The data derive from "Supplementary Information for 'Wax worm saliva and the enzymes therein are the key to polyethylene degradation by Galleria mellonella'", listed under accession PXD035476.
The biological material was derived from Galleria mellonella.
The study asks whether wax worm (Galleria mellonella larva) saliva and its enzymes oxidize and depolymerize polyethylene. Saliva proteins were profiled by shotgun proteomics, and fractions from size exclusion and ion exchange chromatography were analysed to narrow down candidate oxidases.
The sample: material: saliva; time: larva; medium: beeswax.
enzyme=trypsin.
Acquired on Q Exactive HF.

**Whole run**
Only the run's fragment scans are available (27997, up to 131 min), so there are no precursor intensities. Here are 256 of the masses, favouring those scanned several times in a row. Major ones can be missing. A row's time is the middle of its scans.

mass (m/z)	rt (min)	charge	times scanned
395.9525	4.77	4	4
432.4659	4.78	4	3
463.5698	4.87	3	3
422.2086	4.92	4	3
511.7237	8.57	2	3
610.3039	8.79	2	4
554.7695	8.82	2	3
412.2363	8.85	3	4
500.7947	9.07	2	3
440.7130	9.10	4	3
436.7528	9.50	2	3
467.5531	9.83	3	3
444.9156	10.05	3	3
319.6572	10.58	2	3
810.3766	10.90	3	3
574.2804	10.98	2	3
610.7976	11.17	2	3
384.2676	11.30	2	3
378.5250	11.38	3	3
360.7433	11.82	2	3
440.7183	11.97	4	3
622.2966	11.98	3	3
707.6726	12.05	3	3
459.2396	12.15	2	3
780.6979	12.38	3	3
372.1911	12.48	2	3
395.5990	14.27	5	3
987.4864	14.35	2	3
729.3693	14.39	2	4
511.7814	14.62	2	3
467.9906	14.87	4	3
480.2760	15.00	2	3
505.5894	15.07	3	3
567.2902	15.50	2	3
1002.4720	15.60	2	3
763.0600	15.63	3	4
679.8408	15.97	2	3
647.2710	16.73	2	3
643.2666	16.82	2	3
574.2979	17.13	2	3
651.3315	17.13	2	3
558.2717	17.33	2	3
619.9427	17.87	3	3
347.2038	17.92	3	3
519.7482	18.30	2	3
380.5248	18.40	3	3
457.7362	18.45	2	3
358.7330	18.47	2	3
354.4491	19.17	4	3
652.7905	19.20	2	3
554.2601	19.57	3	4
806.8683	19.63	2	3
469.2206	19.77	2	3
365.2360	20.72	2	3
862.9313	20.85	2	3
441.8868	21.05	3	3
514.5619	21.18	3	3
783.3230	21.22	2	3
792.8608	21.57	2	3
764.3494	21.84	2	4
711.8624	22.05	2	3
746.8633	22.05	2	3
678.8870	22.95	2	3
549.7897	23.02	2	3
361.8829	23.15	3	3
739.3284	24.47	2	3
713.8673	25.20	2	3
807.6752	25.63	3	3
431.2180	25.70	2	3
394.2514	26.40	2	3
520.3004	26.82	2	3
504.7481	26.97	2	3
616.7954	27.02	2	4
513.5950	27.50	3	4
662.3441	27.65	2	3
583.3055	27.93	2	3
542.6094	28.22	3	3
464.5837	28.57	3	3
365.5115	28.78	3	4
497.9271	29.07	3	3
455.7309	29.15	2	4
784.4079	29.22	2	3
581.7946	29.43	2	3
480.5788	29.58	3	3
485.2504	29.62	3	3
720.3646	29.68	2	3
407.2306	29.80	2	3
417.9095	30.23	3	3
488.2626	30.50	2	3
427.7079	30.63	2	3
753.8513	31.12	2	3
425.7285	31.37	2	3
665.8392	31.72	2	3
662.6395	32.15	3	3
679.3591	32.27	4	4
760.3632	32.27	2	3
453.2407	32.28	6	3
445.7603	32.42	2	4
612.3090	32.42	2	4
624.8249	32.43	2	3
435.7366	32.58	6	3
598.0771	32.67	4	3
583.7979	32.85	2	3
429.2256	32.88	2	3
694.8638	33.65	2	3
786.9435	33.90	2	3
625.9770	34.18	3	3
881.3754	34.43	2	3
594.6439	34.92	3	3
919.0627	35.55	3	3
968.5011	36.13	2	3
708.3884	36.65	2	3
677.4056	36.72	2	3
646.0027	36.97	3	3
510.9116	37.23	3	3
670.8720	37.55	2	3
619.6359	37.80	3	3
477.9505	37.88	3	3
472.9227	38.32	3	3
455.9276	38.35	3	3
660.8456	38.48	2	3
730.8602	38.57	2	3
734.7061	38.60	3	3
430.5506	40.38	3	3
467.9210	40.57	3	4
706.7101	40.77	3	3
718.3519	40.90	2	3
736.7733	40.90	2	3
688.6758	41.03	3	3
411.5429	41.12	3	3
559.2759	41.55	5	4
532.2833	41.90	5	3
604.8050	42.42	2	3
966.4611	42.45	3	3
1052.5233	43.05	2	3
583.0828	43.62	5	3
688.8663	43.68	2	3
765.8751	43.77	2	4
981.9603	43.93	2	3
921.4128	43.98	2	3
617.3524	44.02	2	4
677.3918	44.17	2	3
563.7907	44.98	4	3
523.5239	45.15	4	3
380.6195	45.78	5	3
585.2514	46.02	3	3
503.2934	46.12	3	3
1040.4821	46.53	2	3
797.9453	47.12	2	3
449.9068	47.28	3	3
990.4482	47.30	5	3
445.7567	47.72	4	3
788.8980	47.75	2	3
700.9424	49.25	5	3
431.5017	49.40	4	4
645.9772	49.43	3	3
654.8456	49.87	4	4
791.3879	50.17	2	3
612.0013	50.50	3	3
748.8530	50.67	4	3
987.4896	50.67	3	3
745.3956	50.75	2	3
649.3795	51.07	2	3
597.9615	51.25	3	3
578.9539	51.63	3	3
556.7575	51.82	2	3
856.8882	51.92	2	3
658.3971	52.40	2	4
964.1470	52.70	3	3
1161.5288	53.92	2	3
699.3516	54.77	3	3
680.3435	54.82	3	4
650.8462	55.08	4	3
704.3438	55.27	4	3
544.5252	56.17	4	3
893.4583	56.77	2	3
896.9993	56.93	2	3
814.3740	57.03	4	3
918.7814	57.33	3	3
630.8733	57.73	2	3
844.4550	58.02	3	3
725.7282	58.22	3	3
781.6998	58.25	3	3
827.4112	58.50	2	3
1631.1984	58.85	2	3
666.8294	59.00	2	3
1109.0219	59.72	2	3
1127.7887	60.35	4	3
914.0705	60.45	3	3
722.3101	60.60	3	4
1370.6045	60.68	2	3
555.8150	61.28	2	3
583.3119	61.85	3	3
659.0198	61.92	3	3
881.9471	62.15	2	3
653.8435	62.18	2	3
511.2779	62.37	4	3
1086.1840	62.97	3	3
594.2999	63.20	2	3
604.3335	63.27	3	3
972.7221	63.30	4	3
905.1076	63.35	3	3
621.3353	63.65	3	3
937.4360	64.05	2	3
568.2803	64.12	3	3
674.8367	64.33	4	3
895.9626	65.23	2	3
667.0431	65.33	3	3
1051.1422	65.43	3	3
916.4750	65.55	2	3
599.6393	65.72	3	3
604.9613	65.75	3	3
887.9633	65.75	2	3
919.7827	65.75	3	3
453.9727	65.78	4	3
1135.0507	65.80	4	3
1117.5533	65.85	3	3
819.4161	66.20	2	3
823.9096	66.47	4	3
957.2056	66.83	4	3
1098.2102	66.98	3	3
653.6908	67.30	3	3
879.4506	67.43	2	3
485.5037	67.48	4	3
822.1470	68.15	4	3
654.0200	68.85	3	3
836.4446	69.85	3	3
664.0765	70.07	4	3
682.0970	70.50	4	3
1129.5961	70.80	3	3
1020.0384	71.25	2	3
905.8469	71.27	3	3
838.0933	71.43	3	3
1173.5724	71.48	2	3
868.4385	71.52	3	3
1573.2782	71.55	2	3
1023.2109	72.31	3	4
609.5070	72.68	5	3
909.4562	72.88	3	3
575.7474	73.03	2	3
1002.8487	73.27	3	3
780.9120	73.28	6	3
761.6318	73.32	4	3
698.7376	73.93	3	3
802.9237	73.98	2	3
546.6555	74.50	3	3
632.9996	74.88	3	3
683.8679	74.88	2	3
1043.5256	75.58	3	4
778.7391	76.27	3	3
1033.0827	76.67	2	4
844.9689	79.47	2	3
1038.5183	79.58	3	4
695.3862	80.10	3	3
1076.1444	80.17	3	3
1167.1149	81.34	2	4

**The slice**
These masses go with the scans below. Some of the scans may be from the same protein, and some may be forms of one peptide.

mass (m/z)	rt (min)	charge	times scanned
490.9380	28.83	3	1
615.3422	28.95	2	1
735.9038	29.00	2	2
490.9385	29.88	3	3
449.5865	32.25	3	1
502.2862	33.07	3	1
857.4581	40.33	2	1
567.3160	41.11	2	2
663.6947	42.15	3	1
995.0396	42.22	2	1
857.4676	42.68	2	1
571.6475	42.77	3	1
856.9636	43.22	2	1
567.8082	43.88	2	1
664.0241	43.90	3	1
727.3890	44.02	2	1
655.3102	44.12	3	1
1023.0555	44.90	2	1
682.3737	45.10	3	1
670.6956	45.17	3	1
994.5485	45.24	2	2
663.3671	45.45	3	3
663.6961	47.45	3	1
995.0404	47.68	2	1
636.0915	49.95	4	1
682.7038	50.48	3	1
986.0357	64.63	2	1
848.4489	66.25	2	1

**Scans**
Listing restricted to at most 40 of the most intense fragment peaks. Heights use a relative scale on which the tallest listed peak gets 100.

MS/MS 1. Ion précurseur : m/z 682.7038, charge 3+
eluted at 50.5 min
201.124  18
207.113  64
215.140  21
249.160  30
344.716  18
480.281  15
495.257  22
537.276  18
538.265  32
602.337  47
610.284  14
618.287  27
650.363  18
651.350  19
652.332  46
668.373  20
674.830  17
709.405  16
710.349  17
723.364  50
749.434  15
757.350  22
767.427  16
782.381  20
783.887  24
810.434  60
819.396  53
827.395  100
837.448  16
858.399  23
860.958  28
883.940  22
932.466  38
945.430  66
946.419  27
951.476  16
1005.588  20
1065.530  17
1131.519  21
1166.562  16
Likeliest peptide: QLQNAIVLTNDLAGDK(cm)FK, probability 35%
From: Apolipophorin isoform X1 (LOC113521068, A0A6J1X726), if the peptide is right
Peak assignments:
480.281: y(3)
652.332: y(5)
723.364: y(6)
951.476: y(8)
1065.530: y(9)
1166.562: y(10)
668.373: b(6)
767.427: b(7)
537.276: b(5)-18
538.265: b(5)-17
650.363: b(6)-18
651.350: b(6)-17
749.434: b(7)-18

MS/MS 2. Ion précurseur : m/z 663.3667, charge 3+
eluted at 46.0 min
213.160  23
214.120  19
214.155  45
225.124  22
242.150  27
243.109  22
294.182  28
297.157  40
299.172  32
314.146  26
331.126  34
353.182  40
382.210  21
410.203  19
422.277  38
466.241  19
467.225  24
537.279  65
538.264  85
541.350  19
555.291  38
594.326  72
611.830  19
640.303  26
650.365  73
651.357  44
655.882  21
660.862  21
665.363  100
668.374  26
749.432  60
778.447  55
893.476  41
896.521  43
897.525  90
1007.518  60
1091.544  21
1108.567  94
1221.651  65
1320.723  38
Likeliest peptide: QLQNAIVLTNDLAGDKFK, probability 99%
From: Apolipophorin isoform X1 (LOC113521068, A0A6J1X726)
Peak assignments:
294.182: y(2)
422.277: y(3)
594.326: y(5)
665.363: y(6)
778.447: y(7)
893.476: y(8)
1007.518: y(9)
1108.567: y(10)
1221.651: y(11)
1320.723: y(12)
660.862: y(12)^2+
242.150: b(2)
555.291: b(5)
668.374: b(6)
1091.544: y(10)-17
225.124: b(2)-17
353.182: b(3)-17
466.241: b(4)-18
467.225: b(4)-17
537.279: b(5)-18
538.264: b(5)-17
650.365: b(6)-18
749.432: b(7)-18
214.155: a(2)
213.160: IV internal
243.109: QN internal
299.172: NAI internal
314.146: QNA internal
331.126: TND internal

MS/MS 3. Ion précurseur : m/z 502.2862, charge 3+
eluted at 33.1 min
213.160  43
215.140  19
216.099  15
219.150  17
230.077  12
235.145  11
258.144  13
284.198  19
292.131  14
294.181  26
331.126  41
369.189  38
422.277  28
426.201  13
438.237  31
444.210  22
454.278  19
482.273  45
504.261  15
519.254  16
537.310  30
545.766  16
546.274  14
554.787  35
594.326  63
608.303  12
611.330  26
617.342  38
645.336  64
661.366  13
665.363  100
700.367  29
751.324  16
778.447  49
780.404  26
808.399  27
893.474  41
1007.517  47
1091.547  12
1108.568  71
Relative to scan 2, this peptide measures about 483.24 Da lighter. Shared peaks include that scan's y(2), y(3), y(5), y(6), y(7), y(8), y(9) and y(10).
Likeliest peptide: AIVLTNDLAGDKFK, probability 99%
From: Apolipophorin isoform X1 (LOC113521068, A0A6J1X726)
Peak assignments:
294.181: y(2)
422.277: y(3)
537.310: y(4)
594.326: y(5)
665.363: y(6)
778.447: y(7)
893.474: y(8)
1007.517: y(9)
504.261: y(9)^2+
1108.568: y(10)
554.787: y(10)^2+
611.330: y(11)^2+
284.198: b(3)
438.237: y(8)-18^2+
1091.547: y(10)-17
546.274: y(10)-17^2+
213.160: IV internal
215.140: LT internal
216.099: TN internal
230.077: ND internal
331.126: TND internal
444.210: LTND internal

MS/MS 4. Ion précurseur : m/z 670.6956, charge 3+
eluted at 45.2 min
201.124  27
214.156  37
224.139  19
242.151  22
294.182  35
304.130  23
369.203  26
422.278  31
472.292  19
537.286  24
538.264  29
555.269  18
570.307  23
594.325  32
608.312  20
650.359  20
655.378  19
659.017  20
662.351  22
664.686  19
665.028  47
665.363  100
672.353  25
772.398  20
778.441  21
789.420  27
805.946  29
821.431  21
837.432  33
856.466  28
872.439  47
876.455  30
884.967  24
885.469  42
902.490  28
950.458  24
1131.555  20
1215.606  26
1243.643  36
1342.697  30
Likeliest peptide: QLQNAIVLTNDLAGDKFK and a sodium ion in place of a proton (+21.982 Da), position not fixed by the fragments, probability 40%
From: Apolipophorin isoform X1 (LOC113521068, A0A6J1X726), if the peptide is right
Peak assignments:
294.182: y(2)
422.278: y(3)
594.325: y(5)
665.363: y(6)
778.441: y(7)
1243.643: y(11)
1342.697: y(12)
884.967: y(16)^2+
242.151: b(2)
876.455: y(16)-17^2+
224.139: b(2)-18
538.264: b(5)-17
650.359: b(6)-18
1215.606: b(11)-17
214.156: a(2)
664.686: prec-18^3+
885.469: y(16)^2+ iso1

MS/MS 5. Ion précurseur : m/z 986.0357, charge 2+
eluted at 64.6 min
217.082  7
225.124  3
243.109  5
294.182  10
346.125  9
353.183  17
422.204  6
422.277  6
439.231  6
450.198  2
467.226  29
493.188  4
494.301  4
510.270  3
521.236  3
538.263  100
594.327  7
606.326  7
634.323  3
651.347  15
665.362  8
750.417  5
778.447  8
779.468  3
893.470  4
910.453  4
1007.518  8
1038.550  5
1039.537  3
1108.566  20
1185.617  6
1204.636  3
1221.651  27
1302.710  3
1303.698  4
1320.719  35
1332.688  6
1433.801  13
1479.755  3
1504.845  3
Against scan 2, this peptide measures about 17.02 Da lighter. Shared peaks include that scan's y(5), y(6), y(7), y(8), y(9), y(10), y(11) and y(12). Moved by the same mass: that scan's b(2) to 225.124, b(5) to 538.263, b(6) to 651.347.
Likeliest peptide: (pyro)-QLQNAIVLTNDLAGDKFK, probability 99%
From: Apolipophorin isoform X1 (LOC113521068, A0A6J1X726)
Peak assignments:
294.182: y(2)
422.277: y(3)
594.327: y(5)
665.362: y(6)
778.447: y(7)
893.470: y(8)
1007.518: y(9)
1108.566: y(10)
1221.651: y(11)
1320.719: y(12)
1433.801: y(13)
1504.845: y(14)
225.124: b(2)
353.183: b(3)
467.226: b(4)
538.263: b(5)
651.347: b(6)
750.417: b(7)
1302.710: y(12)-18
1303.698: y(12)-17
450.198: b(4)-17
521.236: b(5)-17
634.323: b(6)-17
439.231: a(4)
510.270: a(5)
243.109: QN internal
Likely interfering peptide: SEEFFFFKDDSVSLFK (2+), giving b(2) 217.082, b(3) 346.125, y(4) 494.301, y(8) 910.453, y(9) 1038.550, y(10) 1185.617, y(11) 1332.688, y(12) 1479.755

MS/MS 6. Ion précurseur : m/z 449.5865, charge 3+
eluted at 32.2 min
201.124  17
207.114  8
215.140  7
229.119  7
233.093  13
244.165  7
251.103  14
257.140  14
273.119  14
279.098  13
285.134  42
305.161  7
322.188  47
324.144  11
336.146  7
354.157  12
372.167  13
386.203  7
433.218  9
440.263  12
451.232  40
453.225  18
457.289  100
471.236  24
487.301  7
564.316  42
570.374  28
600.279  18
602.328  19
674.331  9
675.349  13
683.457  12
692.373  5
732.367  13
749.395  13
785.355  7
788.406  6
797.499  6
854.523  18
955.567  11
Likeliest peptide: YDITGNLLPK(cam)R, probability 70%
From: Apolipophorin isoform X1 (LOC113521068, A0A6J1X726), if the peptide is right
Peak assignments:
457.289: y(3)
570.374: y(4)
683.457: y(5)
797.499: y(6)
854.523: y(7)
955.567: y(8)
279.098: b(2)
440.263: y(3)-17
251.103: a(2)
273.119: TGN internal
386.203: ITGN internal

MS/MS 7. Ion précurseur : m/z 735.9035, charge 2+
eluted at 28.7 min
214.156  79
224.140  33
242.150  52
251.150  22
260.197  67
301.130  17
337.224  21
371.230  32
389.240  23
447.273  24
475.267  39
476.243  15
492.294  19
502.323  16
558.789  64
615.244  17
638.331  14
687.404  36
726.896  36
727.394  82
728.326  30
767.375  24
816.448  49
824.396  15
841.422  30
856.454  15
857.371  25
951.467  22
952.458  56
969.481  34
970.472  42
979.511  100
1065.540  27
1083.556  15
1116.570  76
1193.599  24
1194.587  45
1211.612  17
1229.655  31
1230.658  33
Likeliest peptide: QIIHYEGQIELK, probability 99%
From: Apolipophorin isoform X1 (LOC113521068, A0A6J1X726)
Peak assignments:
260.197: y(2)
389.240: y(3)
502.323: y(4)
687.404: y(6)
816.448: y(7)
979.511: y(8)
1116.570: y(9)
558.789: y(9)^2+
1229.655: y(10)
242.150: b(2)
492.294: b(4)
841.422: b(7)
969.481: b(8)
1211.612: b(10)
371.230: y(3)-18
224.140: b(2)-18
337.224: b(3)-18
475.267: b(4)-17
638.331: b(5)-17
767.375: b(6)-17
824.396: b(7)-17
951.467: b(8)-18
952.458: b(8)-17
476.243: b(8)-18^2+
1065.540: b(9)-17
1193.599: b(10)-18
1194.587: b(10)-17
214.156: a(2)
726.896: prec-18^2+
727.394: prec-17^2+
251.150: IH internal
301.130: HY internal
1230.658: y(10) iso1

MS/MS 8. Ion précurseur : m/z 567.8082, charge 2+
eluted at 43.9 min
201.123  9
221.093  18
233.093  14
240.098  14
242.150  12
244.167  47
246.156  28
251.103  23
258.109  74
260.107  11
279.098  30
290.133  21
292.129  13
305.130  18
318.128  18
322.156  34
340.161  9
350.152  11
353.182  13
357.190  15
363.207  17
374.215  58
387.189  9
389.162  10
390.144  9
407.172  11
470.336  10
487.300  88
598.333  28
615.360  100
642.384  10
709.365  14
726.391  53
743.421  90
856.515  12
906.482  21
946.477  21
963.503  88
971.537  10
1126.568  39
Likeliest peptide: YDITGN(deam)LLPK, probability 98%
From: Apolipophorin isoform X1 (LOC113521068, A0A6J1X726)
Peak assignments:
244.167: y(2)
470.336: y(4)
642.384: y(6)
743.421: y(7)
856.515: y(8)
971.537: y(9)
279.098: b(2)
726.391: y(7)-17
363.207: y(7)-18^2+
251.103: a(2)
387.189: DITG internal

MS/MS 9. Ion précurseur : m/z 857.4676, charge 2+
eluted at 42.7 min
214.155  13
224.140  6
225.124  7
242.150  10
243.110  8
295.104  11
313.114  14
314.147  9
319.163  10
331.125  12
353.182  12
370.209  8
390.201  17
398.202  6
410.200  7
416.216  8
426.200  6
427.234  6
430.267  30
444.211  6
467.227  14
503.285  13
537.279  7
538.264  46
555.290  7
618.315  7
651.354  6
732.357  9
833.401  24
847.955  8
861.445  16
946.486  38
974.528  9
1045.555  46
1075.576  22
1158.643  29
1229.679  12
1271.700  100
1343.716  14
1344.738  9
Likeliest peptide: QLQNAIVLTNDLAGDK picked at isotope +1, probability 99%
From: Apolipophorin isoform X1 (LOC113521068, A0A6J1X726)
Peak assignments:
319.163: y(3)
390.201: y(4)
503.285: y(5)
618.315: y(6)
732.357: y(7)
833.401: y(8)
946.486: y(9)
1045.555: y(10)
1158.643: y(11)
1229.679: y(12)
1343.716: y(13)
242.150: b(2)
370.209: b(3)
555.290: b(5)
224.140: b(2)-18
225.124: b(2)-17
353.182: b(3)-17
467.227: b(4)-17
537.279: b(5)-18
538.264: b(5)-17
651.354: b(6)-17
214.155: a(2)
847.955: prec-18^2+
243.110: QN internal
313.114: TND-18 internal
314.147: QNA internal
331.125: TND internal
427.234: LQNA internal
444.211: LTND internal

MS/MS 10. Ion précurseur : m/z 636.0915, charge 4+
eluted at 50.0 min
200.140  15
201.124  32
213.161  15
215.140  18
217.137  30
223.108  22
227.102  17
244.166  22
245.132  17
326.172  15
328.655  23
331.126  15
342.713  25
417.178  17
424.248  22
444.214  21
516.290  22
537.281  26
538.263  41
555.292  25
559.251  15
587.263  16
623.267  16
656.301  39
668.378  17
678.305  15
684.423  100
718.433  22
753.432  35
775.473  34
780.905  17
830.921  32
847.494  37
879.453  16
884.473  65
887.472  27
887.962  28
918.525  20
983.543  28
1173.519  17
Likeliest peptide: QLQNAIVLTN(deam)DLAGDKFKYNFK, probability 25%; or QLQNAIVLTNDLAGDKFKYNFK picked at isotope +1, probability 20%; or QLQNAIVLTNDLAGDKFKYN(deam)FK, probability 15%
Either deamidation, or the instrument picked a heavier isotope.
From: Apolipophorin isoform X1 (LOC113521068, A0A6J1X726), if the peptide is right
Peak assignments (first sequence):
887.962: y(15)^2+
555.292: b(5)
668.378: b(6)
879.453: y(15)-17^2+
537.281: b(5)-18
538.263: b(5)-17

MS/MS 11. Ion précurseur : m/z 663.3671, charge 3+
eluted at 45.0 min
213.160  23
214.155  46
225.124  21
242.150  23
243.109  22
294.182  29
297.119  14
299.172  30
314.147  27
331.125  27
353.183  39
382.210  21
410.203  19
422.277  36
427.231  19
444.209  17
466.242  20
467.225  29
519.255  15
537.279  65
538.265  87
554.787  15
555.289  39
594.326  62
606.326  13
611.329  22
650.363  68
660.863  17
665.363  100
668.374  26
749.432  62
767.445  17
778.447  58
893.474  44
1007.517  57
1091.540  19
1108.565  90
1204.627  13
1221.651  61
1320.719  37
The same precursor as scan 2. Shared peaks include that scan's y(6), y(7), y(8), y(9), y(10), y(11), y(12) and y(12)^2+.
Likeliest peptide: QLQNAIVLTNDLAGDKFK, probability 99%
From: Apolipophorin isoform X1 (LOC113521068, A0A6J1X726)
Peak assignments:
294.182: y(2)
422.277: y(3)
594.326: y(5)
665.363: y(6)
778.447: y(7)
893.474: y(8)
1007.517: y(9)
1108.565: y(10)
554.787: y(10)^2+
1221.651: y(11)
611.329: y(11)^2+
1320.719: y(12)
660.863: y(12)^2+
242.150: b(2)
555.289: b(5)
668.374: b(6)
767.445: b(7)
1091.540: y(10)-17
1204.627: y(11)-17
225.124: b(2)-17
353.183: b(3)-17
466.242: b(4)-18
467.225: b(4)-17
537.279: b(5)-18
538.265: b(5)-17
650.363: b(6)-18
749.432: b(7)-18
214.155: a(2)
213.160: IV internal
243.109: QN internal
299.172: NAI internal
314.147: QNA internal
331.125: TND internal
427.231: LQNA internal
444.209: LTND internal

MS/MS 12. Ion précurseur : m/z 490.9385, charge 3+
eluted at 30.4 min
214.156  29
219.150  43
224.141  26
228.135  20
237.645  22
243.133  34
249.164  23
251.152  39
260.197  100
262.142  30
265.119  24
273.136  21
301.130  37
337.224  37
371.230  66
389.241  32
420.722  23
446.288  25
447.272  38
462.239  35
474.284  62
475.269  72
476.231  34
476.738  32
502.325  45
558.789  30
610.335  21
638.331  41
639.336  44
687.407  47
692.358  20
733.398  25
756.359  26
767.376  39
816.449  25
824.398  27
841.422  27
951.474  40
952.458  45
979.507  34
The same neutral mass as scan 7, at another charge, but 2 min later. The peaks in common include that scan's b(7), y(2), y(3), y(4), y(6), y(7), y(8) and y(9)^2+.
Likeliest peptide: QIIHYEGQIELK, probability 99%
From: Apolipophorin isoform X1 (LOC113521068, A0A6J1X726)
Peak assignments:
260.197: y(2)
389.241: y(3)
502.325: y(4)
687.407: y(6)
816.449: y(7)
979.507: y(8)
558.789: y(9)^2+
841.422: b(7)
371.230: y(3)-18
224.141: b(2)-18
337.224: b(3)-18
474.284: b(4)-18
475.269: b(4)-17
237.645: b(4)-18^2+
638.331: b(5)-17
767.376: b(6)-17
824.398: b(7)-17
951.474: b(8)-18
952.458: b(8)-17
214.156: a(2)
243.133: IE internal
251.152: IH internal
273.136: HY-28 internal
301.130: HY internal

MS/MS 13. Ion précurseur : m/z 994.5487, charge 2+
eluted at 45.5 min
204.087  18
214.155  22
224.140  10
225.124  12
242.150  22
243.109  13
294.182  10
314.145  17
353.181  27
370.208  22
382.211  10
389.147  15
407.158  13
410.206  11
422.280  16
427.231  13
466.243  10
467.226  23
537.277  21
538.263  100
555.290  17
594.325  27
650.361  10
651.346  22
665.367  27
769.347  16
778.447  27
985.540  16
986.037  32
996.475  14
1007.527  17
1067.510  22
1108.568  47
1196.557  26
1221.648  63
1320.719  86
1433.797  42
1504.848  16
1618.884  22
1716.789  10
The same neutral mass as scan 11, in a different charge state. Recurring here: scan 11's y(3), y(5), y(6), y(7), y(9), y(10), y(11) and y(12).
Likeliest peptide: QLQNAIVLTNDLAGDKFK, probability 99%
From: Apolipophorin isoform X1 (LOC113521068, A0A6J1X726)
Peak assignments:
294.182: y(2)
422.280: y(3)
594.325: y(5)
665.367: y(6)
778.447: y(7)
1007.527: y(9)
1108.568: y(10)
1221.648: y(11)
1320.719: y(12)
1433.797: y(13)
1504.848: y(14)
1618.884: y(15)
242.150: b(2)
370.208: b(3)
555.290: b(5)
224.140: b(2)-18
225.124: b(2)-17
353.181: b(3)-17
466.243: b(4)-18
467.226: b(4)-17
537.277: b(5)-18
538.263: b(5)-17
650.361: b(6)-18
651.346: b(6)-17
214.155: a(2)
985.540: prec-18^2+
986.037: prec-17^2+
243.109: QN internal
314.145: QNA internal
427.231: LQNA internal

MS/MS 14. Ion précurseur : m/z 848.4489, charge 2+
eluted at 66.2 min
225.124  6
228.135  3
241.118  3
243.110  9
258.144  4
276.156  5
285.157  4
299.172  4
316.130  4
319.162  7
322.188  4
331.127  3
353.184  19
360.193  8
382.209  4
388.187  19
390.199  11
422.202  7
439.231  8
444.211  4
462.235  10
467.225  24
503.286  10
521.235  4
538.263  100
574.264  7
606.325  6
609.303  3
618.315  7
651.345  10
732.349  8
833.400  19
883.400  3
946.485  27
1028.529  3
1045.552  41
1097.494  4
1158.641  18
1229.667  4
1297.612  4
Compared with scan 5, the neutral mass is about 275.17 Da lighter. Recurring here: that scan's b(2), b(3), b(4), b(5) and b(6). Shifted by that mass: scan 5's y(6) to 390.199 (y(4) here), y(7) to 503.286 (y(5) here), y(9) to 732.349 (y(7) here), y(10) to 833.400 (y(8) here), y(11) to 946.485 (y(9) here).
Likeliest peptide: (pyro)-QLQNAIVLTNDLAGDK, probability 99%
From: Apolipophorin isoform X1 (LOC113521068, A0A6J1X726)
Peak assignments:
319.162: y(3)
390.199: y(4)
503.286: y(5)
618.315: y(6)
732.349: y(7)
833.400: y(8)
946.485: y(9)
1045.552: y(10)
1158.641: y(11)
1229.667: y(12)
225.124: b(2)
353.184: b(3)
467.225: b(4)
538.263: b(5)
651.345: b(6)
1028.529: y(10)-17
521.235: b(5)-17
439.231: a(4)
243.110: QN internal
299.172: NAI internal
331.127: TND internal
444.211: LTND internal

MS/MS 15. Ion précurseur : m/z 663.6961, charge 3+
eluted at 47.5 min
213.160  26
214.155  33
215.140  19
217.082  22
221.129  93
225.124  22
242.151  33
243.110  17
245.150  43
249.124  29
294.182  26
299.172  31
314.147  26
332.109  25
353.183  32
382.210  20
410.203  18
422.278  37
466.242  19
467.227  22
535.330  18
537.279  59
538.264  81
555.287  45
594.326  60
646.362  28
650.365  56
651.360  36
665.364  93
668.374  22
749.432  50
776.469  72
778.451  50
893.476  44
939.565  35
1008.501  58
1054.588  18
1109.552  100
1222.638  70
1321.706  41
Against scan 13, this peptide measures about 0.98 Da heavier. The peaks in common include that scan's b(2), b(5), y(2), y(3), y(5), y(6) and y(7). Shifted by that mass: that scan's y(9) to 1008.501, y(10) to 1109.552, y(11) to 1222.638, y(12) to 1321.706.
Likeliest peptide: QLQNAIVLTN(deam)DLAGDKFK, probability 99%
From: Apolipophorin isoform X1 (LOC113521068, A0A6J1X726)
Peak assignments:
294.182: y(2)
422.278: y(3)
594.326: y(5)
665.364: y(6)
778.451: y(7)
893.476: y(8)
1008.501: y(9)
1109.552: y(10)
1222.638: y(11)
1321.706: y(12)
242.151: b(2)
555.287: b(5)
668.374: b(6)
225.124: b(2)-17
353.183: b(3)-17
466.242: b(4)-18
467.227: b(4)-17
537.279: b(5)-18
538.264: b(5)-17
650.365: b(6)-18
749.432: b(7)-18
214.155: a(2)
213.160: IV internal
215.140: LT internal
217.082: TN(deam) internal
243.110: QN internal
299.172: NAI internal
314.147: QNA internal
332.109: TN(deam)D internal

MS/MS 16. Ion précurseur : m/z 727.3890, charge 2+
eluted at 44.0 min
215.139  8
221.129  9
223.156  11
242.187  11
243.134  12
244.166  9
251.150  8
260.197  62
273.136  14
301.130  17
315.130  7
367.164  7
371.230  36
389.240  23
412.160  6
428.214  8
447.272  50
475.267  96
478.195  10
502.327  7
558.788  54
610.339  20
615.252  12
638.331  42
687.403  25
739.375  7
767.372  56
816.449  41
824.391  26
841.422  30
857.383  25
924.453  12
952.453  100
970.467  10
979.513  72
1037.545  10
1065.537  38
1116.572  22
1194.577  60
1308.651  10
Relative to scan 7, this peptide measures about 17.03 Da lighter. The peaks in common include scan 7's y(2), y(3), y(4), y(6), y(7), y(8), y(9) and y(9)^2+. Moved by the same mass: that scan's b(4) to 475.267, b(7) to 824.391, b(8) to 952.453, b(10) to 1194.577.
Likeliest peptide: (pyro)-QIIHYEGQIELK, probability 99%
From: Apolipophorin isoform X1 (LOC113521068, A0A6J1X726)
Peak assignments:
260.197: y(2)
389.240: y(3)
502.327: y(4)
687.403: y(6)
816.449: y(7)
979.513: y(8)
1116.572: y(9)
558.788: y(9)^2+
475.267: b(4)
638.331: b(5)
767.372: b(6)
824.391: b(7)
952.453: b(8)
1065.537: b(9)
1194.577: b(10)
242.187: y(2)-18
371.230: y(3)-18
447.272: a(4)
610.339: a(5)
739.375: a(6)
924.453: a(8)
1037.545: a(9)
215.139: IE-28 internal
223.156: IH-28 internal
243.134: IE internal
251.150: IH internal
273.136: HY-28 internal
301.130: HY internal
315.130: EGQ internal
428.214: EGQI internal
478.195: YEGQ internal

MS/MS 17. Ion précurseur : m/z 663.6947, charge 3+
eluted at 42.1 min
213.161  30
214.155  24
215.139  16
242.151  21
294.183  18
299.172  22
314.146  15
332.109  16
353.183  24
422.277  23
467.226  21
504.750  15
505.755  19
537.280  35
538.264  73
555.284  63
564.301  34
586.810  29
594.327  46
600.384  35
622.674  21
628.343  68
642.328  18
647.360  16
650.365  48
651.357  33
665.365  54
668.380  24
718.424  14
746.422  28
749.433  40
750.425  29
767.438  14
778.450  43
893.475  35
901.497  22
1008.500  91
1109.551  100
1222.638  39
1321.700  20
The same precursor as scan 15, but 5 min earlier. Recurring here: scan 15's y(5), y(6), y(7), y(8), y(9), y(10), y(11) and y(12).
Likeliest peptide: QLQNAIVLTN(deam)DLAGDKFK, probability 99%
From: Apolipophorin isoform X1 (LOC113521068, A0A6J1X726)
Peak assignments:
294.183: y(2)
422.277: y(3)
594.327: y(5)
665.365: y(6)
778.450: y(7)
893.475: y(8)
1008.500: y(9)
504.750: y(9)^2+
1109.551: y(10)
1222.638: y(11)
1321.700: y(12)
242.151: b(2)
555.284: b(5)
668.380: b(6)
767.438: b(7)
647.360: y(6)-18
353.183: b(3)-17
467.226: b(4)-17
537.280: b(5)-18
538.264: b(5)-17
650.365: b(6)-18
651.357: b(6)-17
749.433: b(7)-18
750.425: b(7)-17
214.155: a(2)
213.161: IV internal
215.139: LT internal
299.172: NAI internal
314.146: QNA internal
332.109: TN(deam)D internal

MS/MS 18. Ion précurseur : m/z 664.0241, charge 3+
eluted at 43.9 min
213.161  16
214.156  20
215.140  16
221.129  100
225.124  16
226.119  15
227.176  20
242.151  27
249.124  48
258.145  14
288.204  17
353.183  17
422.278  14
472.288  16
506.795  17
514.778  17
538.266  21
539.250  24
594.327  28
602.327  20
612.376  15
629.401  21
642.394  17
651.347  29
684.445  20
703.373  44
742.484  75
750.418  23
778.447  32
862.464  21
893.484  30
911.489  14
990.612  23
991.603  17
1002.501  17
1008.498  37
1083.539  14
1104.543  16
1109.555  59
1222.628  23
Compared with scan 15, the neutral mass is about 0.98 Da heavier. Shared peaks include scan 15's b(2), y(3), y(5), y(7), y(8), y(9), y(10) and y(11).
Likeliest peptide: QLQN(deam)AIVLTN(deam)DLAGDKFK, probability 70%; or QLQ(deam)NAIVLTN(deam)DLAGDKFK, probability 10%; or Q(deam)LQNAIVLTN(deam)DLAGDKFK, probability 5%
The fragments leave the site open.
From: Apolipophorin isoform X1 (LOC113521068, A0A6J1X726)
Peak assignments (first sequence):
422.278: y(3)
594.327: y(5)
778.447: y(7)
893.484: y(8)
1008.498: y(9)
1109.555: y(10)
1222.628: y(11)
242.151: b(2)
225.124: b(2)-17
353.183: b(3)-17
538.266: b(5)-18
539.250: b(5)-17
651.347: b(6)-18
750.418: b(7)-18
214.156: a(2)

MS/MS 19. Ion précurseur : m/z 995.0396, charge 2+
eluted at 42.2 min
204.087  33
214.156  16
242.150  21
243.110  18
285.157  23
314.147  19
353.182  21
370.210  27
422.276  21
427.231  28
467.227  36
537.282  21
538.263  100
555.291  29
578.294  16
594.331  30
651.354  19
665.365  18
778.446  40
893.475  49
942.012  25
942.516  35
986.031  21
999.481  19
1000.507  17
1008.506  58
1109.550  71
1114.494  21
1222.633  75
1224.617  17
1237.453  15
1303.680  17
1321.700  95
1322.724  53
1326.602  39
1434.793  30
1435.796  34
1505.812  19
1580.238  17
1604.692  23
Same neutral mass as scan 15, in a different charge state, but 5 min earlier. Recurring here: that scan's y(5), y(6), y(7), y(8), y(9), y(10), y(11) and y(12).
Likeliest peptide: QLQNAIVLTN(deam)DLAGDKFK, probability 99%
From: Apolipophorin isoform X1 (LOC113521068, A0A6J1X726)
Peak assignments:
422.276: y(3)
594.331: y(5)
665.365: y(6)
778.446: y(7)
893.475: y(8)
1008.506: y(9)
1109.550: y(10)
1222.633: y(11)
1321.700: y(12)
1434.793: y(13)
1505.812: y(14)
242.150: b(2)
370.210: b(3)
555.291: b(5)
1303.680: y(12)-18
353.182: b(3)-17
467.227: b(4)-17
537.282: b(5)-18
538.263: b(5)-17
651.354: b(6)-17
214.156: a(2)
986.031: prec-18^2+
243.110: QN internal
314.147: QNA internal
427.231: LQNA internal
1435.796: y(13) iso1

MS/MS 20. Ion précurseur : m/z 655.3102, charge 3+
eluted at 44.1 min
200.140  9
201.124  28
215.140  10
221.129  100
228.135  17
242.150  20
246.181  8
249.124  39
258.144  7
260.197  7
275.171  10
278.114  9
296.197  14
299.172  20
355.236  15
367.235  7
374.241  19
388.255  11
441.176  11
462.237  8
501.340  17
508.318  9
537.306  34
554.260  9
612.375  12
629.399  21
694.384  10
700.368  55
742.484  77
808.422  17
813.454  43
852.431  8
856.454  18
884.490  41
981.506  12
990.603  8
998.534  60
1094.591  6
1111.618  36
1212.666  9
Likeliest peptide: GSYGDNIGYDINGEYVVK picked at isotope +1, probability 60%
From: Apolipophorin isoform X1 (LOC113521068, A0A6J1X726), if the peptide is right
Peak assignments:
246.181: y(2)
508.318: y(4)
694.384: y(6)
808.422: y(7)

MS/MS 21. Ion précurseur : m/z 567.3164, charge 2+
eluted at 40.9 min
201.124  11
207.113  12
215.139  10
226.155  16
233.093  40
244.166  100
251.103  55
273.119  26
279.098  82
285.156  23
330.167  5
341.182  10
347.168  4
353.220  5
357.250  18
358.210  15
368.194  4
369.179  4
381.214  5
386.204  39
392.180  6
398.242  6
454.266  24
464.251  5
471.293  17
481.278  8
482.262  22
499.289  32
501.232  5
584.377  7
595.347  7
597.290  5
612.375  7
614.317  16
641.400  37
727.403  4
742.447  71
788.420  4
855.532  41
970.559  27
Against scan 8, this peptide measures about 0.98 Da lighter. The peaks in common include that scan's b(2) and y(2). Shifted by that mass: scan 8's y(6) to 641.400, y(7) to 742.447, y(8) to 855.532, y(9) to 970.559.
Likeliest peptide: YDITGNLLPK, probability 95%
From: Apolipophorin isoform X1 (LOC113521068, A0A6J1X726)
Peak assignments:
244.166: y(2)
357.250: y(3)
584.377: y(5)
641.400: y(6)
742.447: y(7)
855.532: y(8)
970.559: y(9)
279.098: b(2)
392.180: b(3)
226.155: y(2)-18
251.103: a(2)
215.139: IT internal
273.119: TGN internal
285.156: GNL internal
330.167: DIT internal
386.204: ITGN internal
398.242: GNLL internal

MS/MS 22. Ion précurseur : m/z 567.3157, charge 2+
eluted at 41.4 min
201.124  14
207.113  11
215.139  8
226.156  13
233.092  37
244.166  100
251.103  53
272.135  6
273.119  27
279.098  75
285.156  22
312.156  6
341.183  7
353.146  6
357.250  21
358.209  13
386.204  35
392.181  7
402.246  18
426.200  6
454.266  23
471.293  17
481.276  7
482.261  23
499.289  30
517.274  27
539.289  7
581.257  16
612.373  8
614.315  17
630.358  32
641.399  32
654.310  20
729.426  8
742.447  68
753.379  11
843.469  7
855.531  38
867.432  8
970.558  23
Same precursor as scan 21. Shared peaks include scan 21's b(2), b(3), y(2), y(3), y(6), y(7), y(8) and y(9).
Likeliest peptide: YDITGNLLPK, probability 98%
From: Apolipophorin isoform X1 (LOC113521068, A0A6J1X726)
Peak assignments:
244.166: y(2)
357.250: y(3)
641.399: y(6)
742.447: y(7)
855.531: y(8)
970.558: y(9)
279.098: b(2)
392.181: b(3)
226.156: y(2)-18
251.103: a(2)
215.139: IT internal
273.119: TGN internal
285.156: GNL internal
386.204: ITGN internal

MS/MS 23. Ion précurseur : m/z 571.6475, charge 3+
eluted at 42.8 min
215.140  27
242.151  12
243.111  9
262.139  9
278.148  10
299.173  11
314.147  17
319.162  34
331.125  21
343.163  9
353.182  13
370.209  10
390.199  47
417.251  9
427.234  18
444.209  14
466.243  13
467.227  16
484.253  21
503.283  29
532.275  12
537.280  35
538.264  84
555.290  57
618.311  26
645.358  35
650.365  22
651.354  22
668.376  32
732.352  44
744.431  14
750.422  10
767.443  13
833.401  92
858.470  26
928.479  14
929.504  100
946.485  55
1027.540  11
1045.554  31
Against scan 14, the neutral mass is about 17.04 Da heavier. Recurring here: that scan's y(3), y(4), y(5), y(6), y(7), y(8), y(9) and y(10). Shifted by that mass: that scan's b(4) to 484.253, b(5) to 555.290, b(6) to 668.376.
Likeliest peptide: QLQNAIVLTNDLAGDK, probability 99%
From: Apolipophorin isoform X1 (LOC113521068, A0A6J1X726)
Peak assignments:
262.139: y(2)
319.162: y(3)
390.199: y(4)
503.283: y(5)
618.311: y(6)
732.352: y(7)
833.401: y(8)
946.485: y(9)
1045.554: y(10)
242.151: b(2)
370.209: b(3)
484.253: b(4)
555.290: b(5)
668.376: b(6)
767.443: b(7)
928.479: y(9)-18
1027.540: y(10)-18
353.182: b(3)-17
466.243: b(4)-18
467.227: b(4)-17
537.280: b(5)-18
538.264: b(5)-17
650.365: b(6)-18
750.422: b(7)-17
215.140: LT internal
243.111: QN internal
299.173: NAI internal
314.147: QNA internal
331.125: TND internal
343.163: NDL internal
427.234: LQNA internal
444.209: LTND internal

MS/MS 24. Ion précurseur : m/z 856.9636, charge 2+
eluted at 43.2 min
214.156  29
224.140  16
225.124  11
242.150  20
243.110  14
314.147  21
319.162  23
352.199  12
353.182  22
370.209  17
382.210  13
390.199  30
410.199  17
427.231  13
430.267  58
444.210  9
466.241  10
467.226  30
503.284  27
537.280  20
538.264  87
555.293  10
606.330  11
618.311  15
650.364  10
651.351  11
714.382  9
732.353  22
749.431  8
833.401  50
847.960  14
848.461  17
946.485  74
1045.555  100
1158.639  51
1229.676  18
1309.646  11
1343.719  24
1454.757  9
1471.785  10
The same neutral mass as scan 23, in a different charge state and at about the same time. The peaks in common include scan 23's y(3), y(4), y(5), y(6), y(7), y(8), y(9) and y(10).
Likeliest peptide: QLQNAIVLTNDLAGDK, probability 99%
From: Apolipophorin isoform X1 (LOC113521068, A0A6J1X726)
Peak assignments:
319.162: y(3)
390.199: y(4)
503.284: y(5)
618.311: y(6)
732.353: y(7)
833.401: y(8)
946.485: y(9)
1045.555: y(10)
1158.639: y(11)
1229.676: y(12)
1343.719: y(13)
1471.785: y(14)
242.150: b(2)
370.209: b(3)
555.293: b(5)
1454.757: y(14)-17
224.140: b(2)-18
225.124: b(2)-17
352.199: b(3)-18
353.182: b(3)-17
466.241: b(4)-18
467.226: b(4)-17
537.280: b(5)-18
538.264: b(5)-17
650.364: b(6)-18
651.351: b(6)-17
749.431: b(7)-18
214.156: a(2)
847.960: prec-18^2+
243.110: QN internal
314.147: QNA internal
427.231: LQNA internal
444.210: LTND internal
848.461: prec-18^2+ iso1

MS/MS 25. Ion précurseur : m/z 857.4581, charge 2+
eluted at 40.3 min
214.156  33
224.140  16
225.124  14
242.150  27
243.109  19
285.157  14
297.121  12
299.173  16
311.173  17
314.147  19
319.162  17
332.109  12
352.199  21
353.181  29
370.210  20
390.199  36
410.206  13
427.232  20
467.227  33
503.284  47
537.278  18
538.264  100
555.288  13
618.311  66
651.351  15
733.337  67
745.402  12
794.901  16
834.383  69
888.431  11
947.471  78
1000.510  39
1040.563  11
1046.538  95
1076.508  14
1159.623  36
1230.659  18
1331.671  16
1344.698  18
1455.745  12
Relative to scan 23, this peptide measures about 0.98 Da heavier. Recurring here: that scan's b(2), b(3), b(5), y(3), y(4), y(5) and y(6). Moved by the same mass: scan 23's y(7) to 733.337, y(8) to 834.383, y(9) to 947.471, y(10) to 1046.538.
Likeliest peptide: QLQNAIVLTN(deam)DLAGDK, probability 99%
From: Apolipophorin isoform X1 (LOC113521068, A0A6J1X726)
Peak assignments:
319.162: y(3)
390.199: y(4)
503.284: y(5)
618.311: y(6)
733.337: y(7)
834.383: y(8)
947.471: y(9)
1046.538: y(10)
1159.623: y(11)
1230.659: y(12)
1344.698: y(13)
242.150: b(2)
370.210: b(3)
555.288: b(5)
1455.745: y(14)-17
224.140: b(2)-18
225.124: b(2)-17
352.199: b(3)-18
353.181: b(3)-17
467.227: b(4)-17
537.278: b(5)-18
538.264: b(5)-17
651.351: b(6)-17
214.156: a(2)
243.109: QN internal
299.173: NAI internal
314.147: QNA internal
332.109: TN(deam)D internal
427.232: LQNA internal

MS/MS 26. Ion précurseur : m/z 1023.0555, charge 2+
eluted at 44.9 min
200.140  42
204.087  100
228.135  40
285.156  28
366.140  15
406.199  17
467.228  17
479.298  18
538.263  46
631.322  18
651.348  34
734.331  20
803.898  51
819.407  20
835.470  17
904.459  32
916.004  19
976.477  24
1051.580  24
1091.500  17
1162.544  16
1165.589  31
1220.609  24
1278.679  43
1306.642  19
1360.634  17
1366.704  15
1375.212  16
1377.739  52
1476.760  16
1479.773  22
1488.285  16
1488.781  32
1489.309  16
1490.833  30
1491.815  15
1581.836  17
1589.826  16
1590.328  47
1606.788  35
Likeliest peptide: QLQNAIVLTNDLAGDK(cam)FK, probability 40%
From: Apolipophorin isoform X1 (LOC113521068, A0A6J1X726), if the peptide is right
Peak assignments:
479.298: y(3)
651.348: y(5)
835.470: y(7)
1165.589: y(10)
1278.679: y(11)
1377.739: y(12)
1490.833: y(13)
631.322: y(11)-17^2+
467.228: b(4)-17
538.263: b(5)-17

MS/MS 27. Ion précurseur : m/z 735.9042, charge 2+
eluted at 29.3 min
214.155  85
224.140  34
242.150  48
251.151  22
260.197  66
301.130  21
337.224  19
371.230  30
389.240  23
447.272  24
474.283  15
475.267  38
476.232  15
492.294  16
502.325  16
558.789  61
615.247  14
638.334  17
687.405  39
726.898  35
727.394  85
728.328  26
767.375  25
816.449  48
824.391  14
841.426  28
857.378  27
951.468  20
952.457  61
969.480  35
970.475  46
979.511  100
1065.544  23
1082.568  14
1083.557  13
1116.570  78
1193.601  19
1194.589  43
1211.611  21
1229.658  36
The same neutral mass as scan 12, at another charge. Recurring here: scan 12's b(7), y(2), y(3), y(4), y(6), y(7), y(8) and y(9)^2+.
Likeliest peptide: QIIHYEGQIELK, probability 99%
From: Apolipophorin isoform X1 (LOC113521068, A0A6J1X726)
Peak assignments:
260.197: y(2)
389.240: y(3)
502.325: y(4)
687.405: y(6)
816.449: y(7)
979.511: y(8)
1116.570: y(9)
558.789: y(9)^2+
1229.658: y(10)
242.150: b(2)
492.294: b(4)
841.426: b(7)
969.480: b(8)
1082.568: b(9)
1211.611: b(10)
371.230: y(3)-18
224.140: b(2)-18
337.224: b(3)-18
474.283: b(4)-18
475.267: b(4)-17
638.334: b(5)-17
767.375: b(6)-17
824.391: b(7)-17
951.468: b(8)-18
952.457: b(8)-17
1065.544: b(9)-17
1193.601: b(10)-18
1194.589: b(10)-17
214.155: a(2)
726.898: prec-18^2+
727.394: prec-17^2+
251.151: IH internal
301.130: HY internal

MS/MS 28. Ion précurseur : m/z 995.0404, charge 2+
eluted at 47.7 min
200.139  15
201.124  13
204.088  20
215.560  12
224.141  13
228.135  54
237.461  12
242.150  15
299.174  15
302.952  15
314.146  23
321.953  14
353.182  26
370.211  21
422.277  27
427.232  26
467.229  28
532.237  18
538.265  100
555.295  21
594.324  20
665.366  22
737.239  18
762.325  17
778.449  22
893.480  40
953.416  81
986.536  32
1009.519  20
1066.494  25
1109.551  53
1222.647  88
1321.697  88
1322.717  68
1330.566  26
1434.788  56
Same neutral mass as scan 15, in a different charge state and at about the same time. The peaks in common include scan 15's y(3), y(5), y(6), y(7), y(8), y(10), y(11) and y(12).
Likeliest peptide: QLQNAIVLTN(deam)DLAGDKFK, probability 99%
From: Apolipophorin isoform X1 (LOC113521068, A0A6J1X726)
Peak assignments:
422.277: y(3)
594.324: y(5)
665.366: y(6)
778.449: y(7)
893.480: y(8)
1109.551: y(10)
1222.647: y(11)
1321.697: y(12)
1434.788: y(13)
242.150: b(2)
370.211: b(3)
555.295: b(5)
224.141: b(2)-18
353.182: b(3)-17
467.229: b(4)-17
538.265: b(5)-17
986.536: prec-17^2+
299.174: NAI internal
314.146: QNA internal
427.232: LQNA internal

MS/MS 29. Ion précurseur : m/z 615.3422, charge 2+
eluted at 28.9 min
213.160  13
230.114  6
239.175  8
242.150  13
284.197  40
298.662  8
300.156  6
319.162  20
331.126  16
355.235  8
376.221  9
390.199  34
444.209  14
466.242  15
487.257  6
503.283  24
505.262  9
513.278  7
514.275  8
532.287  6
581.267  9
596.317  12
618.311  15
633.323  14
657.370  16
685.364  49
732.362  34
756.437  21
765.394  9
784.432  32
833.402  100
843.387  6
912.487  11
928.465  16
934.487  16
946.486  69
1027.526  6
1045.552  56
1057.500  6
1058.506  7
Compared with scan 3, this peptide measures about 275.17 Da lighter. Shared peaks include that scan's b(3). Moved by the same mass: that scan's y(5) to 319.162 (y(3) here), y(6) to 390.199 (y(4) here), y(7) to 503.283 (y(5) here), y(8) to 618.311 (y(6) here), y(10) to 833.402 (y(8) here).
Likeliest peptide: AIVLTNDLAGDK, probability 99%
From: Apolipophorin isoform X1 (LOC113521068, A0A6J1X726)
Peak assignments:
319.162: y(3)
390.199: y(4)
503.283: y(5)
618.311: y(6)
833.402: y(8)
946.486: y(9)
1045.552: y(10)
284.197: b(3)
514.275: y(10)-18^2+
213.160: IV internal
242.150: LAG internal
300.156: DLA internal
331.126: TND internal
444.209: LTND internal

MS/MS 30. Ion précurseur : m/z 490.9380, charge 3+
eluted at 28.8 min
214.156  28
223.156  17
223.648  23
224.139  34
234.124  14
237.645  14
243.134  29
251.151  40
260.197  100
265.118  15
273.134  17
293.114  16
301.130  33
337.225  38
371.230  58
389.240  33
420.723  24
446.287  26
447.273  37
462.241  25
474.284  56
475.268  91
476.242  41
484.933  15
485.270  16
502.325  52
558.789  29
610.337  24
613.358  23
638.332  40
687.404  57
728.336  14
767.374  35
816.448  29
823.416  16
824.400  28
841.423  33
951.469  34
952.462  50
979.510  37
The same neutral mass as scan 7, in a different charge state and at about the same time. Recurring here: scan 7's b(7), y(2), y(3), y(4), y(6), y(7), y(8) and y(9)^2+.
Likeliest peptide: QIIHYEGQIELK, probability 99%
From: Apolipophorin isoform X1 (LOC113521068, A0A6J1X726)
Peak assignments:
260.197: y(2)
389.240: y(3)
502.325: y(4)
687.404: y(6)
816.448: y(7)
979.510: y(8)
558.789: y(9)^2+
841.423: b(7)
371.230: y(3)-18
613.358: y(5)-17
224.139: b(2)-18
337.225: b(3)-18
474.284: b(4)-18
475.268: b(4)-17
237.645: b(4)-18^2+
638.332: b(5)-17
767.374: b(6)-17
823.416: b(7)-18
824.400: b(7)-17
951.469: b(8)-18
952.462: b(8)-17
476.242: b(8)-18^2+
214.156: a(2)
484.933: prec-18^3+
223.156: IH-28 internal
243.134: IE internal
251.151: IH internal
265.118: YE-28 internal
273.134: HY-28 internal
293.114: YE internal
301.130: HY internal
485.270: prec-18^3+ iso1

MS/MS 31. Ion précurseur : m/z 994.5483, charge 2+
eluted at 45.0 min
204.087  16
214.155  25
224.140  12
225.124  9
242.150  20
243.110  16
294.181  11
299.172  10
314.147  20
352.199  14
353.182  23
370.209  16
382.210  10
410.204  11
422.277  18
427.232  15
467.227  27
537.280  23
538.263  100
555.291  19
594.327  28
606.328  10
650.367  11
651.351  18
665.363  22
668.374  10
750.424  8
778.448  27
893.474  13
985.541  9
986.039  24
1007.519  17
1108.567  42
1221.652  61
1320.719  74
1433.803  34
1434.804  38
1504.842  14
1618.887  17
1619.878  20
The same precursor as scan 13. The peaks in common include that scan's y(7), y(9), y(10), y(11), y(12), y(13), y(14) and y(15).
Likeliest peptide: QLQNAIVLTNDLAGDKFK, probability 99%
From: Apolipophorin isoform X1 (LOC113521068, A0A6J1X726)
Peak assignments:
294.181: y(2)
422.277: y(3)
594.327: y(5)
665.363: y(6)
778.448: y(7)
893.474: y(8)
1007.519: y(9)
1108.567: y(10)
1221.652: y(11)
1320.719: y(12)
1433.803: y(13)
1504.842: y(14)
1618.887: y(15)
242.150: b(2)
370.209: b(3)
555.291: b(5)
668.374: b(6)
224.140: b(2)-18
225.124: b(2)-17
352.199: b(3)-18
353.182: b(3)-17
467.227: b(4)-17
537.280: b(5)-18
538.263: b(5)-17
650.367: b(6)-18
651.351: b(6)-17
214.155: a(2)
985.541: prec-18^2+
986.039: prec-17^2+
243.110: QN internal
299.172: NAI internal
314.147: QNA internal
427.232: LQNA internal
1434.804: y(13) iso1
1619.878: y(15) iso1

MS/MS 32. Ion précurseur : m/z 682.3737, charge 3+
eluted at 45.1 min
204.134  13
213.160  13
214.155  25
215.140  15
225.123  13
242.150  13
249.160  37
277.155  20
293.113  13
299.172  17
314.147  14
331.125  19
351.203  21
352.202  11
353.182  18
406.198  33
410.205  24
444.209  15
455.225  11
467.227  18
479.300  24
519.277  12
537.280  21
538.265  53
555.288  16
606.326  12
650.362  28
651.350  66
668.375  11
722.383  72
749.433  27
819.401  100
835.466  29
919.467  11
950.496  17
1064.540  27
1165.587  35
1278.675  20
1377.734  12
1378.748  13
Likeliest peptide: none found

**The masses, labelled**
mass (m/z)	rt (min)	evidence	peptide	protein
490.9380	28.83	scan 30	QIIHYEGQIELK	Apolipophorin isoform X1 (A0A6J1X726)
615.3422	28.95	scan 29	AIVLTNDLAGDK	Apolipophorin isoform X1 (A0A6J1X726)
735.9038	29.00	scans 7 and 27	QIIHYEGQIELK	Apolipophorin isoform X1 (A0A6J1X726)
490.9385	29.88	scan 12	QIIHYEGQIELK	Apolipophorin isoform X1 (A0A6J1X726)
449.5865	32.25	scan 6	YDITGNLLPK(cam)R (uncertain)	Apolipophorin isoform X1 (A0A6J1X726), if the peptide is right
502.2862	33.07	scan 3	AIVLTNDLAGDKFK	Apolipophorin isoform X1 (A0A6J1X726)
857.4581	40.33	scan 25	QLQNAIVLTN(deam)DLAGDK	Apolipophorin isoform X1 (A0A6J1X726)
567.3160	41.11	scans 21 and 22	YDITGNLLPK	Apolipophorin isoform X1 (A0A6J1X726)
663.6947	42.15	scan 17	QLQNAIVLTN(deam)DLAGDKFK	Apolipophorin isoform X1 (A0A6J1X726)
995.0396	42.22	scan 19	QLQNAIVLTN(deam)DLAGDKFK	Apolipophorin isoform X1 (A0A6J1X726)
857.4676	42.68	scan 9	QLQNAIVLTNDLAGDK picked at isotope +1	Apolipophorin isoform X1 (A0A6J1X726)
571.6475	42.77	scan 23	QLQNAIVLTNDLAGDK	Apolipophorin isoform X1 (A0A6J1X726)
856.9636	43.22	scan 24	QLQNAIVLTNDLAGDK	Apolipophorin isoform X1 (A0A6J1X726)
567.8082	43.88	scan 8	YDITGN(deam)LLPK	Apolipophorin isoform X1 (A0A6J1X726)
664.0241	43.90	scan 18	QLQN(deam)AIVLTN(deam)DLAGDKFK (site uncertain)	Apolipophorin isoform X1 (A0A6J1X726)
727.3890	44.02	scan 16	(pyro)-QIIHYEGQIELK	Apolipophorin isoform X1 (A0A6J1X726)
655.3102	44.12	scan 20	GSYGDNIGYDINGEYVVK picked at isotope +1 (uncertain)	Apolipophorin isoform X1 (A0A6J1X726), if the peptide is right
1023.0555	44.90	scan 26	QLQNAIVLTNDLAGDK(cam)FK (only a guess)	Apolipophorin isoform X1 (A0A6J1X726), if the peptide is right
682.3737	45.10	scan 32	unassigned	-
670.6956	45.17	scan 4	QLQNAIVLTNDLAGDKFK plus a sodium ion in place of a proton (+21.982 Da), site not determined (only a guess)	Apolipophorin isoform X1 (A0A6J1X726), if the peptide is right
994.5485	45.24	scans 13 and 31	QLQNAIVLTNDLAGDKFK	Apolipophorin isoform X1 (A0A6J1X726)
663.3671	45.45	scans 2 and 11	QLQNAIVLTNDLAGDKFK	Apolipophorin isoform X1 (A0A6J1X726)
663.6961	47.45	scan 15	QLQNAIVLTN(deam)DLAGDKFK	Apolipophorin isoform X1 (A0A6J1X726)
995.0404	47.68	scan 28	QLQNAIVLTN(deam)DLAGDKFK	Apolipophorin isoform X1 (A0A6J1X726)
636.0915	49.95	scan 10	QLQNAIVLTN(deam)DLAGDKFKYNFK (only a guess)	Apolipophorin isoform X1 (A0A6J1X726), if the peptide is right
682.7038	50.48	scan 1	QLQNAIVLTNDLAGDK(cm)FK (only a guess)	Apolipophorin isoform X1 (A0A6J1X726), if the peptide is right
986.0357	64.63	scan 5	(pyro)-QLQNAIVLTNDLAGDKFK	Apolipophorin isoform X1 (A0A6J1X726)
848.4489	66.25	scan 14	(pyro)-QLQNAIVLTNDLAGDK	Apolipophorin isoform X1 (A0A6J1X726)

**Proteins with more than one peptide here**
- Scans 2, 3, 5, 7, 8, 9, 11, 12, 13, 14, 15, 16, 17, 18, 19, 21, 22, 23, 24, 25, 27, 28, 29, 30 and 31: 6 peptides of Apolipophorin isoform X1 (LOC113521068, A0A6J1X726). These scans cover residues 1596-1607, 1613-1630 and 1635-1644 of its 3305 residues. Scans 1, 4, 6, 10, 20 and 26 may belong here too.